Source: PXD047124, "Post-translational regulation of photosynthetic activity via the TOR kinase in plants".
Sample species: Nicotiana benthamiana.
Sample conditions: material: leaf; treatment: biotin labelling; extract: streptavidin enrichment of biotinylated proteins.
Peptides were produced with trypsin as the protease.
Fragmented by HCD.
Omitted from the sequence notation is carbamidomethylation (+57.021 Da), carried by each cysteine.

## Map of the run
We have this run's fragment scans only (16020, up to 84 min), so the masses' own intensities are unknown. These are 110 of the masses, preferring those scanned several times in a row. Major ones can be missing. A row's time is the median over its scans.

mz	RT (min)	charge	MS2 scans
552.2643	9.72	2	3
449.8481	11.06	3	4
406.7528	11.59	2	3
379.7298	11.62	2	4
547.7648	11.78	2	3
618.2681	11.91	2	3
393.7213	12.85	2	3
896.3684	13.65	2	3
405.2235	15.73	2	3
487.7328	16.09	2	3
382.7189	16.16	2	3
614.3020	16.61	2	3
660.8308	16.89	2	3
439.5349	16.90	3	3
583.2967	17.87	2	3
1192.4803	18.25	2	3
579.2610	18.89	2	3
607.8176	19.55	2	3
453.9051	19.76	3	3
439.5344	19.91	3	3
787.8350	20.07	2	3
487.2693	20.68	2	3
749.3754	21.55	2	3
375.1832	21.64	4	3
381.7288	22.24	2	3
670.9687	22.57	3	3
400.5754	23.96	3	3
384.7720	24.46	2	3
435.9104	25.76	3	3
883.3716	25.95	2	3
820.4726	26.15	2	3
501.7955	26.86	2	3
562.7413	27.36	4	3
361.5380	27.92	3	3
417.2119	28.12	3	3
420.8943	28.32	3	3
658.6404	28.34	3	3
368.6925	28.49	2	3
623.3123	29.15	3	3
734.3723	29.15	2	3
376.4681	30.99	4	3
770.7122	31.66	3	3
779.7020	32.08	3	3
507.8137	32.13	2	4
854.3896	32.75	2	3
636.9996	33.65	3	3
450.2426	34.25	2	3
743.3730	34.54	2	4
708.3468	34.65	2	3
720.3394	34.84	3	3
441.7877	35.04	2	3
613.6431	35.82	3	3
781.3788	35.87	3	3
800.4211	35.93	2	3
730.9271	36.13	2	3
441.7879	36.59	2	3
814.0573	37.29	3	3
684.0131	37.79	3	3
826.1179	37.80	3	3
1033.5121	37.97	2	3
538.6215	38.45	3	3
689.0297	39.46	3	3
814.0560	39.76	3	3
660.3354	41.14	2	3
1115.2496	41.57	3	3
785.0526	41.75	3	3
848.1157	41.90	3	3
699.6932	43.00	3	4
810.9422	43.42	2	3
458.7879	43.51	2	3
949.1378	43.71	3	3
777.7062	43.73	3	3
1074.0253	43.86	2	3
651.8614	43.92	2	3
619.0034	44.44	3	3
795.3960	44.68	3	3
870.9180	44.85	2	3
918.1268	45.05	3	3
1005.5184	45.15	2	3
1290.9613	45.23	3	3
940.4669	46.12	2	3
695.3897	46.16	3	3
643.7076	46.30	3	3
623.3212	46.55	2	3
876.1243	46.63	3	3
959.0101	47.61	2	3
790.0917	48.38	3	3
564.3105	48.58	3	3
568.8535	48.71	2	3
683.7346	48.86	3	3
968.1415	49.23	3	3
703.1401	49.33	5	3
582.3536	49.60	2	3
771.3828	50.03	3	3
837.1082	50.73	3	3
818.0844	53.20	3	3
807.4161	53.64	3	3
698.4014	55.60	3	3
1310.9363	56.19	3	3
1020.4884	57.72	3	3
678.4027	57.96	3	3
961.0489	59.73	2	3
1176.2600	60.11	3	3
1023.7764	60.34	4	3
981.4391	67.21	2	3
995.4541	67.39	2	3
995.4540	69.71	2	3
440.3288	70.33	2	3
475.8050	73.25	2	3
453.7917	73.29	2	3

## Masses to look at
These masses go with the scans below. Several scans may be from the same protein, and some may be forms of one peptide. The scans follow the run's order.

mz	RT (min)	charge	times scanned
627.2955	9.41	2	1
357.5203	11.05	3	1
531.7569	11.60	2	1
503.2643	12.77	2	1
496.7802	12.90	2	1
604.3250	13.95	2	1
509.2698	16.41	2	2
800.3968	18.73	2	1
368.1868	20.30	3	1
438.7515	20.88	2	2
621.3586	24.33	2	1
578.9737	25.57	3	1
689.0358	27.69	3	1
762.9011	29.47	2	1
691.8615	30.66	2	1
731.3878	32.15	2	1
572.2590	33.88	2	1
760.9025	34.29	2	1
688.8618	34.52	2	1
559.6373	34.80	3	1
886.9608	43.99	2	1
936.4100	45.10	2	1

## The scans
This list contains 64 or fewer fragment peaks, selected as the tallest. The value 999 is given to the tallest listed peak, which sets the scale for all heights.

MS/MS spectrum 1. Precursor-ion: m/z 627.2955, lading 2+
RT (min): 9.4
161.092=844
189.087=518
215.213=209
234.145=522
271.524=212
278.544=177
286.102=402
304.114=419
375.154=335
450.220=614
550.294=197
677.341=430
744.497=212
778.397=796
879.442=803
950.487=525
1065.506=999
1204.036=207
Ion assignments: 1065.506 y10 | 161.092 a2 | 879.442 y8 | 778.397 y7 | 450.220 y4 | 950.487 y9 | 234.145 y2 | 189.087 b2 | 677.341 y6 | 304.114 b3 | 286.102 b3-H2O | 375.154 b4
Peptide matches:
1. TSDATTQVSESK [0.99]
Source protein: Probable methyltransferase PMT26 (LOC104221745, A0A1U7VTF5, Nicotiana sylvestris)

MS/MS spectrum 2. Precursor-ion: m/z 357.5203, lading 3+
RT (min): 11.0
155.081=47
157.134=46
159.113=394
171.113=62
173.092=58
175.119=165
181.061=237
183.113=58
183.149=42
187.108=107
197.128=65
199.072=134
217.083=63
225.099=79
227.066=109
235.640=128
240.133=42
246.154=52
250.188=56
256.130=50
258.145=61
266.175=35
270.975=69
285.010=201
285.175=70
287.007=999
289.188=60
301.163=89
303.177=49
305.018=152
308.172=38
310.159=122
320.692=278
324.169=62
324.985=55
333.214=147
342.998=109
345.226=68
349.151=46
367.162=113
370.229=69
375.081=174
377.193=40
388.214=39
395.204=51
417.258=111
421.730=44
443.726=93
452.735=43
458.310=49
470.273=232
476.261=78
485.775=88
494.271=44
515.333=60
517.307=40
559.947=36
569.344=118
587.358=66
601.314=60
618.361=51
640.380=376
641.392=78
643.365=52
Ion assignments: 640.380 y6 | 320.692 y6²⁺ | 470.273 y4 | 333.214 y3 | 235.640 y4²⁺ | 569.344 y5 | 227.066 b2-H2O | 285.175 y5²⁺ | 370.229 y7²⁺ | 217.083 a2 | 324.169 internal VHS | 258.145 internal SVA | 395.204 internal AVHS | 240.133 internal SVA-H2O | 308.172 internal AVH
Peptide matches:
1. EDSVAVHSVK [0.99]
Source protein: Respiratory burst oxidase homolog (NbrbohB, Q84KK7, Nicotiana benthamiana)

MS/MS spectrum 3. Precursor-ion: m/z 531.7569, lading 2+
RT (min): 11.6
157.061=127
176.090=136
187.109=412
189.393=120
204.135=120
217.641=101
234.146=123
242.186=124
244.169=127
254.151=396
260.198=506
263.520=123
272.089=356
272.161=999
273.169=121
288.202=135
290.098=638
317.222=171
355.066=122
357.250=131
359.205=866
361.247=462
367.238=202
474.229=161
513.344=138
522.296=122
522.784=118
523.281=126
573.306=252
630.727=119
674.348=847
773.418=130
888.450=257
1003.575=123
Ion assignments: 359.205 y3 | 674.348 y6 | 290.098 b3 | 272.089 b3-H2O | 888.450 y8 | 573.306 y5 | 474.229 y4 | 773.418 y7 | 157.061 b2-H2O
Peptide matches:
1. SSDVTVDPSR [0.99]
Source protein: Probable carboxylesterase 18 (LOC104228992, A0A1U7WIU2, Nicotiana sylvestris)

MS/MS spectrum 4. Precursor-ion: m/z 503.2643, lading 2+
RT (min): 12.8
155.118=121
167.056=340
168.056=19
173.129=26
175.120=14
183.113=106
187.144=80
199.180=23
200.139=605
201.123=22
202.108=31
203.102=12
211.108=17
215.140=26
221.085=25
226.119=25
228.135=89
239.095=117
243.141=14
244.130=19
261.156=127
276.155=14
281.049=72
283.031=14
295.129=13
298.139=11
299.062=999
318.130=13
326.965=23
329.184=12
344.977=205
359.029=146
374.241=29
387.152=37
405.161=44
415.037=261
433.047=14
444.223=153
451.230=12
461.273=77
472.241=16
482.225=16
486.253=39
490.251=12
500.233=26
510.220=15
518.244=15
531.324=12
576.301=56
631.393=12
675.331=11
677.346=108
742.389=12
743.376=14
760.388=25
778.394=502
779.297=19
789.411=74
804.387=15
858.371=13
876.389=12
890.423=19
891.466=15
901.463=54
Ion assignments: 200.139 a2 | 778.394 y7 | 261.156 y2 | 677.346 y6 | 228.135 b2 | 461.273 y4 | 576.301 y5 | 405.161 internal TTDS | 374.241 y3 | 760.388 y7-H2O | 244.130 y2-NH3 | 211.108 b2-NH3 | 318.130 internal TTD | 329.184 b3
Peptide matches:
1. NITTDSINK [0.99]
Source protein: Respiratory burst oxidase homolog (NbrbohB, Q84KK7, Nicotiana benthamiana)

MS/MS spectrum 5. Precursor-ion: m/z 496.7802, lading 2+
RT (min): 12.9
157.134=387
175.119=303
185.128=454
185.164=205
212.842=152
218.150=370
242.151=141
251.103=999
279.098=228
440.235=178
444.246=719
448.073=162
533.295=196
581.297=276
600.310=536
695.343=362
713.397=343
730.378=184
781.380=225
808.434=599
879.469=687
Ion assignments: 444.246 y4 | 879.469 y8 | 808.434 y7 | 185.128 b2 | 157.134 a2 | 218.150 y2 | 695.343 y6 | 581.297 y5 | 440.235 y8²⁺
Peptide matches:
1. IALNHPEAK [0.99]
Source protein: Respiratory burst oxidase homolog (NbrbohB, Q84KK7, Nicotiana benthamiana)

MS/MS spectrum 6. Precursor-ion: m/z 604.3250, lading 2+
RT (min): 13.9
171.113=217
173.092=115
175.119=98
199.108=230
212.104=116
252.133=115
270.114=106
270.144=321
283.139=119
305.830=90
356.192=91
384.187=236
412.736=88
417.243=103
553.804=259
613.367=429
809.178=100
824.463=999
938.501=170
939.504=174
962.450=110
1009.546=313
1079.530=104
Ion assignments: 824.463 y8 | 613.367 y6 | 270.144 b3 | 1009.546 y10 | 553.804 y11²⁺ | 384.187 b4 | 199.108 b2 | 171.113 a2 | 939.504 y9+i | 938.501 y9 | 283.139 internal PAN | 212.104 internal NP | 252.133 b3-H2O | 417.243 y4 | 356.192 a4 | 412.736 y8²⁺
Peptide matches:
1. TPANPNPVNGVK [0.99]
Source protein: Probable carboxylesterase 18 (LOC104228992, A0A1U7WIU2, Nicotiana sylvestris)

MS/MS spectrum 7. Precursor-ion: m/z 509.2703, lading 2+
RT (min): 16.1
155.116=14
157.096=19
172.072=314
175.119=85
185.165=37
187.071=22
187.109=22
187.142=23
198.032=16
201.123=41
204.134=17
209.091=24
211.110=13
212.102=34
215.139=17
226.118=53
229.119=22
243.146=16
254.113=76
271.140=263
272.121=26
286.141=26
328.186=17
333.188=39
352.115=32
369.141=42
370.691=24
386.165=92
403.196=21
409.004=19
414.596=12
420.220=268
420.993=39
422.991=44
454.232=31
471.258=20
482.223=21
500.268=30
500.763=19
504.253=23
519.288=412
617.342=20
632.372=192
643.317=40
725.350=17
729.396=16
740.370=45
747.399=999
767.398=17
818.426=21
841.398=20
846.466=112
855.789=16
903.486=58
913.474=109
Ion assignments: 747.399 y7 | 519.288 y5 | 172.072 b2 | 420.220 y4 | 271.140 b3 | 632.372 y6 | 846.466 y8 | 386.165 b4 | 175.119 y1 | 254.113 b3-NH3 | 903.486 y9 | 369.141 b4-NH3 | 201.123 internal DI-CO | 333.188 y3 | 500.268 parent-H2O²⁺ | 272.121 internal GVD | 187.109 internal VS | 229.119 internal DI | 482.223 b5-NH3 | 403.196 y4-NH3 | 157.096 internal GV | 725.350 b8-NH3 | 328.186 internal VDI | 243.146 a3
Peptide matches:
1. NGVDIVSGTR [0.99]
Source protein: Respiratory burst oxidase homolog (NbrbohB, Q84KK7, Nicotiana benthamiana)

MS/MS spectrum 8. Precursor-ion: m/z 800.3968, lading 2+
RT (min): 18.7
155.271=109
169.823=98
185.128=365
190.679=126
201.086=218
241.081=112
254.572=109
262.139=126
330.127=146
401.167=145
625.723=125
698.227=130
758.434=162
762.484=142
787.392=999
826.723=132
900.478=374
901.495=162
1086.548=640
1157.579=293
Ion assignments: 787.392 y7 | 1086.548 y10 | 900.478 y8 | 185.128 b2 | 1157.579 y11 | 201.086 internal AE | 330.127 internal AEE | 401.167 internal AEEA | 262.139 y2
Peptide matches:
1. IAEEAGELPNQSVDK [0.90]
Source protein: Protein SGT1 homolog (SGT1, Q5EEY5, Nicotiana benthamiana)

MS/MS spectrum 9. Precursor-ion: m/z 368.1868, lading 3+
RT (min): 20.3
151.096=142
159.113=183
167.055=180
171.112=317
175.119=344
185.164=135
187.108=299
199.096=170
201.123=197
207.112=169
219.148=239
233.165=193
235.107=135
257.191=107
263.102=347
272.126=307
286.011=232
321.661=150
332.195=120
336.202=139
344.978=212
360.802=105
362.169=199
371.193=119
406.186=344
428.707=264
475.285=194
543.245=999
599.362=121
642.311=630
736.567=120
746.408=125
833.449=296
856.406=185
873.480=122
Ion assignments: 543.245 y4 | 642.311 y5 | 263.102 internal FD | 175.119 y1 | 406.186 y3 | 272.126 y4²⁺ | 428.707 y7²⁺ | 219.148 a2 | 362.169 b3 | 856.406 y7 | 321.661 y5²⁺ | 336.202 internal VVH | 235.107 internal FD-CO | 371.193 y6²⁺
Peptide matches:
1. VFDVVHCAR [0.99]
Source protein: Probable methyltransferase PMT26 (LOC104221745, A0A1U7VTF5, Nicotiana sylvestris)

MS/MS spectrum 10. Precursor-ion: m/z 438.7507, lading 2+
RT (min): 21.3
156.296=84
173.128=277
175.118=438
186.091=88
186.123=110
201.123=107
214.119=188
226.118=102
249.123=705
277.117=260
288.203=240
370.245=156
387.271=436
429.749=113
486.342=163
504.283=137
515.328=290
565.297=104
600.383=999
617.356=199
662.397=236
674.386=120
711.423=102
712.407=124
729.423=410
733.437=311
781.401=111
Ion assignments: 600.383 y5 | 249.123 a2 | 175.118 y1 | 387.271 y3 | 729.423 y6 | 277.117 b2 | 288.203 y2 | 214.119 internal NV | 486.342 y4 | 370.245 y3-NH3 | 712.407 y6-NH3 | 429.749 parent-H2O²⁺ | 186.123 internal NV-CO | 711.423 y6-H2O
Peptide matches:
1. FENVVLR [0.99]
Source protein: ABC transporter C family member 2 isoform X1 (LOC107792562, A0AC58SP70, Nicotiana tabacum)

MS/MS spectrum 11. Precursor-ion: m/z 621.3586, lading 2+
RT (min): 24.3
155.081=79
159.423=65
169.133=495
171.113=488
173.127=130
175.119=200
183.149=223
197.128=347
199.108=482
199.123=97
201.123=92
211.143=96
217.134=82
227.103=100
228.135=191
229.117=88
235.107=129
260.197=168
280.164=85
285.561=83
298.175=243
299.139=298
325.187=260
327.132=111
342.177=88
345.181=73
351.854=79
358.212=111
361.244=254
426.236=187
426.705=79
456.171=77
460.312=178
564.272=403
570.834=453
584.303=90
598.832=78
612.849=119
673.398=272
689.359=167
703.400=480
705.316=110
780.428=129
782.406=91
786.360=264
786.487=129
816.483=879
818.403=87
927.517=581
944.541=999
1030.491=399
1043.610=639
Ion assignments: 944.541 y8 | 816.483 y7 | 1043.610 y9 | 927.517 y8-NH3 | 169.133 internal PV-CO | 171.113 a2 | 199.108 b2 | 703.400 y6 | 570.834 y10²⁺ | 197.128 internal PV | 325.187 internal PVQ | 361.244 y3 | 298.175 b3 | 228.135 internal VQ | 426.236 b4 | 460.312 y4 | 260.197 y2 | 173.127 internal VT-CO | 612.849 parent-NH3²⁺ | 201.123 internal VT | 782.406 b7 | 229.117 internal EV | 280.164 b3-H2O
Peptide matches:
1. TPVQINEVTLK [0.99]
Source protein: Peptidyl-prolyl cis-trans isomerase (LOC104239434, A0A1U7XZF5, Nicotiana sylvestris)

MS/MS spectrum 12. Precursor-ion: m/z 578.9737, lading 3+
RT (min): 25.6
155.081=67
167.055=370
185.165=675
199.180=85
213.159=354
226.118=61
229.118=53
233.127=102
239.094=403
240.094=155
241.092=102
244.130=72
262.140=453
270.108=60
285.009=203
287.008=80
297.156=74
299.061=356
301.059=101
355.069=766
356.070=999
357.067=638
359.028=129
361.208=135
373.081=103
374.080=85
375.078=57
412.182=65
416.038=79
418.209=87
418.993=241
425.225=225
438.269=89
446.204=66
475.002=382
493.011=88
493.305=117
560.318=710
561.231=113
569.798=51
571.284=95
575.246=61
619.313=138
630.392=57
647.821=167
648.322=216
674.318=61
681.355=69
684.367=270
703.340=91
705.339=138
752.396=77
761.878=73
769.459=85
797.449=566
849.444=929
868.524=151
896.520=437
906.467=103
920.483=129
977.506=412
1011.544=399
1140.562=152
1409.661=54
Ion assignments: 849.444 y7 | 185.165 a2 | 977.506 y9 | 213.159 b2 | 425.225 y7²⁺ | 648.322 y12²⁺+i | 647.821 y12²⁺ | 1140.562 y10 | 619.313 y11²⁺ | 705.339 y13²⁺ | 920.483 y8 | 703.340 internal PAQDYK | 438.269 y3 | 752.396 y6 | 297.156 internal PAQ | 761.878 y14²⁺ | 681.355 y5 | 412.182 internal PAQD | 226.118 internal GAP | 575.246 internal PAQDY | 270.108 internal DGP | 1409.661 y13
Peptide matches:
1. VLIDGPYGAPAQDYKK [0.99]
Source protein: Respiratory burst oxidase homolog (NbrbohB, Q84KK7, Nicotiana benthamiana)

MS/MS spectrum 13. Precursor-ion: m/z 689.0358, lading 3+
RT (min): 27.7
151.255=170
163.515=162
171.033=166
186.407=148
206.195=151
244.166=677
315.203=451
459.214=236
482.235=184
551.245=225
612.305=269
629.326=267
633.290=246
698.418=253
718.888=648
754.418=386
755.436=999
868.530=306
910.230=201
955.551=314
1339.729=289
Ion assignments: 755.436 y8 | 244.166 y2 | 718.888 y15²⁺ | 315.203 y3 | 754.418 y16²⁺ | 955.551 y10 | 868.530 y9 | 1339.729 y14 | 612.305 b7-NH3 | 629.326 b7 | 698.418 y7 | 459.214 b5
Peptide matches:
1. TSGNVVAPPASESLGNVAVAPK [0.90]
Source protein: Protein SGT1 homolog (SGT1, Q5EEY5, Nicotiana benthamiana)

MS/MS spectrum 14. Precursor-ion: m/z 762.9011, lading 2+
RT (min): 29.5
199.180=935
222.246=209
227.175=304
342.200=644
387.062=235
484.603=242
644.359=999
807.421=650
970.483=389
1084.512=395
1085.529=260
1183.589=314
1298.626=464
Ion assignments: 644.359 y6 | 199.180 a2 | 807.421 y7 | 342.200 b3 | 1298.626 y11 | 1084.512 y9 | 970.483 y8 | 1183.589 y10 | 227.175 b2
Peptide matches:
1. IIDVNYYPVETAK [0.99]
Source protein: Ribonucleoside-diphosphate reductase (LOC104245038, A0A1U7YI18, Nicotiana sylvestris)

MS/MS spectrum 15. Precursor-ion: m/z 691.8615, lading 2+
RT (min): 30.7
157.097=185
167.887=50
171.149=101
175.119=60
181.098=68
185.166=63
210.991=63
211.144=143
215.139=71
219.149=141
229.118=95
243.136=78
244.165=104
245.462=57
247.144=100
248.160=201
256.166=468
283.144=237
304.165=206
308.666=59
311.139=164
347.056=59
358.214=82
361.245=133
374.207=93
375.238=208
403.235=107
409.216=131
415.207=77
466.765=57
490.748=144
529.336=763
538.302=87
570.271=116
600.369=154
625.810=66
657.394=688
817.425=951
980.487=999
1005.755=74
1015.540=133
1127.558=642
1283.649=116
Ion assignments: 980.487 y9 | 817.425 y8 | 529.336 y5 | 657.394 y7 | 1127.558 y10 | 256.166 b3 | 283.144 internal FY-CO | 375.238 a4 | 304.165 internal GVF | 248.160 y2 | 157.097 b2 | 311.139 internal FY | 600.369 y6 | 490.748 y9²⁺ | 219.149 internal VF-CO | 361.245 y3 | 409.216 y8²⁺ | 1283.649 y12 | 403.235 b4 | 247.144 internal VF | 215.139 internal LT
Peptide matches:
1. VGVFYCGAPALTK [0.99]
Source protein: Respiratory burst oxidase homolog (NbrbohB, Q84KK7, Nicotiana benthamiana)

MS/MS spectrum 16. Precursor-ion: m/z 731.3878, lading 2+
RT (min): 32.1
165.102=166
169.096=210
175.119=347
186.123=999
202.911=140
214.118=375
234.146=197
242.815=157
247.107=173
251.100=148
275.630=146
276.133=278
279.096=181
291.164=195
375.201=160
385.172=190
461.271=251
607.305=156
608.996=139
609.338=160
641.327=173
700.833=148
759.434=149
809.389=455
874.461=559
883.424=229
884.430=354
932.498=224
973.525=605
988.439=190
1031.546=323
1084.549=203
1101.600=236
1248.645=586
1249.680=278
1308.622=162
Ion assignments: 186.123 a2 | 973.525 y10 | 1248.645 y12 | 874.461 y9 | 214.118 b2 | 276.133 internal FQ | 461.271 y5 | 1101.600 y11 | 1084.549 y11-NH3 | 234.146 y2 | 291.164 y3 | 375.201 internal VFQ | 759.434 y8
Peptide matches:
1. NVFQVDQGLGIGSK [0.99]
Source protein: Protein TOC75-3, chloroplastic-like (LOC107815100, A0A1S4C5E5, Nicotiana tabacum)

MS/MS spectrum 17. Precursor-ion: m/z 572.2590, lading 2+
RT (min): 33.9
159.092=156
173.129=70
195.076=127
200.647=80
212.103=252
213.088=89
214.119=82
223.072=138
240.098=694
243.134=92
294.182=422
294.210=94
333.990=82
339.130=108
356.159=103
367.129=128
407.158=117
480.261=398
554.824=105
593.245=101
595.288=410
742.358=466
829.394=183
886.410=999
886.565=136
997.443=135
Ion assignments: 886.410 y7 | 240.098 b2-H2O | 742.358 y5 | 294.182 y2 | 595.288 y4 | 480.261 y3 | 829.394 y6 | 159.092 imm W | 997.443 y8-NH3 | 407.158 internal GSFD
Peptide matches:
1. EQGSFDWFK [0.99]
Source protein: Respiratory burst oxidase homolog (NbrbohB, Q84KK7, Nicotiana benthamiana)

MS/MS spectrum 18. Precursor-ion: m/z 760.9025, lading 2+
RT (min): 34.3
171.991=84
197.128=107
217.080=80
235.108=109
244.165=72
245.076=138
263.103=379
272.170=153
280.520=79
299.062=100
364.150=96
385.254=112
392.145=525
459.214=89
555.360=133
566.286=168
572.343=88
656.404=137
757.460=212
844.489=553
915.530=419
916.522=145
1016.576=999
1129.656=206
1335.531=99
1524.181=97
Ion assignments: 1016.576 y10 | 844.489 y8 | 392.145 b3 | 915.530 y9 | 263.103 b2 | 757.460 y7 | 1129.656 y11 | 272.170 y2 | 245.076 internal DE | 656.404 y6 | 555.360 y5 | 385.254 y3 | 235.108 a2 | 364.150 a3 | 217.080 internal DE-CO
Peptide matches:
1. FDEITASTTGLLPR [0.99]
Source protein: Respiratory burst oxidase homolog (NbrbohB, Q84KK7, Nicotiana benthamiana)

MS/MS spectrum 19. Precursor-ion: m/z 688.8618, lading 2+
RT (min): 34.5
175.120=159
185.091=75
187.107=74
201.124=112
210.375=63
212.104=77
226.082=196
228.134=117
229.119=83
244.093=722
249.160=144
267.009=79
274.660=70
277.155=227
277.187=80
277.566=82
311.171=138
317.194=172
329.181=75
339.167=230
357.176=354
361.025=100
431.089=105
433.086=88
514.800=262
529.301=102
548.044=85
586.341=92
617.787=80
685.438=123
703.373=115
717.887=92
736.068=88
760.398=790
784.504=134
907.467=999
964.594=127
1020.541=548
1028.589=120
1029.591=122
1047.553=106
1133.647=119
Ion assignments: 907.467 y9 | 760.398 y8 | 244.093 b2 | 1020.541 y10 | 357.176 b3 | 339.167 b3-H2O | 226.082 b2-H2O | 317.194 y3 | 175.120 y1 | 1133.647 y11 | 228.134 internal NI | 703.373 y7 | 201.124 internal ID-CO | 229.119 internal ID | 329.181 a3
Peptide matches:
1. ENILFGSAIDAAR [0.99]
Source protein: ABC transporter C family member 2 isoform X1 (LOC107792562, A0AC58SP70, Nicotiana tabacum)

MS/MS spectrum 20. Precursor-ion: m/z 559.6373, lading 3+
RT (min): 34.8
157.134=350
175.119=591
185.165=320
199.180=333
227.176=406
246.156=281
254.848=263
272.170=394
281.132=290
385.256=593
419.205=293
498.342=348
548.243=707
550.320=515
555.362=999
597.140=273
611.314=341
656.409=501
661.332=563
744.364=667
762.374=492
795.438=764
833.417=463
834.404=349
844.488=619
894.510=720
Relative to scan 18, this peptide measures about 156.10 Da heavier. Shared peaks include scan 18's y2, y3, y5, y6 and y8. Moved by the same mass: scan 18's b2 to 419.205 (b3 here), b3 to 548.243 (b4 here).
Ion assignments: 555.362 y5 | 548.243 b4 | 744.364 b6-H2O | 844.488 y8 | 385.256 y3 | 175.119 y1 | 661.332 b5 | 656.409 y6 | 762.374 b6 | 833.417 b7 | 227.176 internal LL | 272.170 y2 | 498.342 y4 | 199.180 internal LL-CO | 419.205 b3
Peptide matches:
1. RFDEITASTTGLLPR [0.99]
Source protein: Respiratory burst oxidase homolog (NbrbohB, Q84KK7, Nicotiana benthamiana)

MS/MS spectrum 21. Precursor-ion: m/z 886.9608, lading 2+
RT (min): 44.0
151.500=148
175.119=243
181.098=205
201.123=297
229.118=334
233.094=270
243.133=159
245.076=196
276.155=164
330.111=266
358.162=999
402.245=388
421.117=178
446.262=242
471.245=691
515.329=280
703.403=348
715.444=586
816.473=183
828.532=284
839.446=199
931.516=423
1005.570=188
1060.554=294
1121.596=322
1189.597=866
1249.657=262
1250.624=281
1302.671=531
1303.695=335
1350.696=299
Ion assignments: 358.162 b3 | 1189.597 y11 | 471.245 b4 | 1302.671 y12 | 931.516 y9 | 703.403 y7 | 229.118 b2 | 201.123 a2 | 1060.554 y10 | 446.262 y4 | 245.076 internal DE | 816.473 y8 | 276.155 y2 | 243.133 internal EL
Peptide matches:
1. IDELLEEDLSGLGLEK [0.99]
Source protein: Patellin-3-like (LOC104224248, A0A1U7W6C0, Nicotiana sylvestris)

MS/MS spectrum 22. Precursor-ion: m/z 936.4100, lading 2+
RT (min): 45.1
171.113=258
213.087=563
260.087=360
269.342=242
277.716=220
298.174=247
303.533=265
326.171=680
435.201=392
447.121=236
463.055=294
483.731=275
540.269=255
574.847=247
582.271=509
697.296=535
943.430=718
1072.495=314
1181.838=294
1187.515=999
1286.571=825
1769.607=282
Ion assignments: 1187.515 y9 | 1286.571 y10 | 943.430 y7 | 326.171 internal PDI | 213.087 internal PD | 697.296 y5 | 582.271 y4 | 435.201 y3 | 260.087 b3 | 540.269 internal PDIVD
Peptide matches:
1. DGSPDIVDEFVDFCQK with an M+1 precursor [0.99]
Source protein: Peptidyl-prolyl cis-trans isomerase (LOC104239434, A0A1U7XZF5, Nicotiana sylvestris)

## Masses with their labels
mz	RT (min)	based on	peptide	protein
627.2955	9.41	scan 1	TSDATTQVSESK	Probable methyltransferase PMT26 (A0A1U7VTF5)
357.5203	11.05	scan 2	EDSVAVHSVK	NbrbohB
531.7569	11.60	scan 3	SSDVTVDPSR	Probable carboxylesterase 18 (A0A1U7WIU2)
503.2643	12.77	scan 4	NITTDSINK	NbrbohB
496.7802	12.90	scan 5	IALNHPEAK	NbrbohB
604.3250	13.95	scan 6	TPANPNPVNGVK	Probable carboxylesterase 18 (A0A1U7WIU2)
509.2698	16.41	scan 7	NGVDIVSGTR	NbrbohB
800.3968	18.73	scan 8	IAEEAGELPNQSVDK	SGT1
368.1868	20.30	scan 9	VFDVVHCAR	Probable methyltransferase PMT26 (A0A1U7VTF5)
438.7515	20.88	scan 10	FENVVLR	ABC transporter C family member 2 isoform X1 (A0AC58SP70)
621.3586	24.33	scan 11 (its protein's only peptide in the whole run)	TPVQINEVTLK	Peptidyl-prolyl cis-trans isomerase (A0A1U7XZF5) (rests on one peptide)
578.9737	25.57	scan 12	VLIDGPYGAPAQDYKK	NbrbohB
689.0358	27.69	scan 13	TSGNVVAPPASESLGNVAVAPK	SGT1
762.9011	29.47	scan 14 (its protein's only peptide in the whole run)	IIDVNYYPVETAK	Ribonucleoside-diphosphate reductase (A0A1U7YI18) (rests on one peptide)
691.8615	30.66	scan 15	VGVFYCGAPALTK	NbrbohB
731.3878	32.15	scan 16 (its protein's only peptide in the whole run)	NVFQVDQGLGIGSK	Protein TOC75-3, chloroplastic-like (A0A1S4C5E5) (rests on one peptide)
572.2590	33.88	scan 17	EQGSFDWFK	NbrbohB
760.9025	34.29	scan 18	FDEITASTTGLLPR	NbrbohB
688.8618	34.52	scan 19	ENILFGSAIDAAR	ABC transporter C family member 2 isoform X1 (A0AC58SP70)
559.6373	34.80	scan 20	RFDEITASTTGLLPR	NbrbohB
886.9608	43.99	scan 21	IDELLEEDLSGLGLEK	Patellin-3-like (A0A1U7W6C0)
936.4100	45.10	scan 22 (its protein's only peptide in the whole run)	DGSPDIVDEFVDFCQK with an M+1 precursor	Peptidyl-prolyl cis-trans isomerase (A0A1U7XZF5) (rests on one peptide)

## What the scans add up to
- Scans 1 and 9: 2 peptides of Probable methyltransferase PMT26 (LOC104221745, A0A1U7VTF5, Nicotiana sylvestris). These scans cover residues 56-67 and 464-472 of its 807 residues.
- Scans 2, 4, 5, 7, 12, 15, 17, 18 and 20: 9 peptides of Respiratory burst oxidase homolog (NbrbohB, Q84KK7, Nicotiana benthamiana). These scans cover residues 80-89, 181-195, 224-232, 716-731, 814-822, 868-877 and 894-915 of its 939 residues.
- Scans 3 and 6: 2 peptides of Probable carboxylesterase 18 (LOC104228992, A0A1U7WIU2, Nicotiana sylvestris). These scans cover residues 59-80 of its 352 residues.
- Scans 8 and 13: 2 peptides of Protein SGT1 homolog (SGT1, Q5EEY5, Nicotiana benthamiana). These scans cover residues 117-153 of its 370 residues.
- Scans 10 and 19: 2 peptides of ABC transporter C family member 2 isoform X1 (LOC107792562, A0AC58SP70, Nicotiana tabacum). These scans cover residues 697-709 and 1238-1244 of its 1619 residues.
- Scans 11 and 22: 2 peptides of Peptidyl-prolyl cis-trans isomerase (LOC104239434, A0A1U7XZF5, Nicotiana sylvestris). These scans cover residues 97-112 and 221-231 of its 234 residues.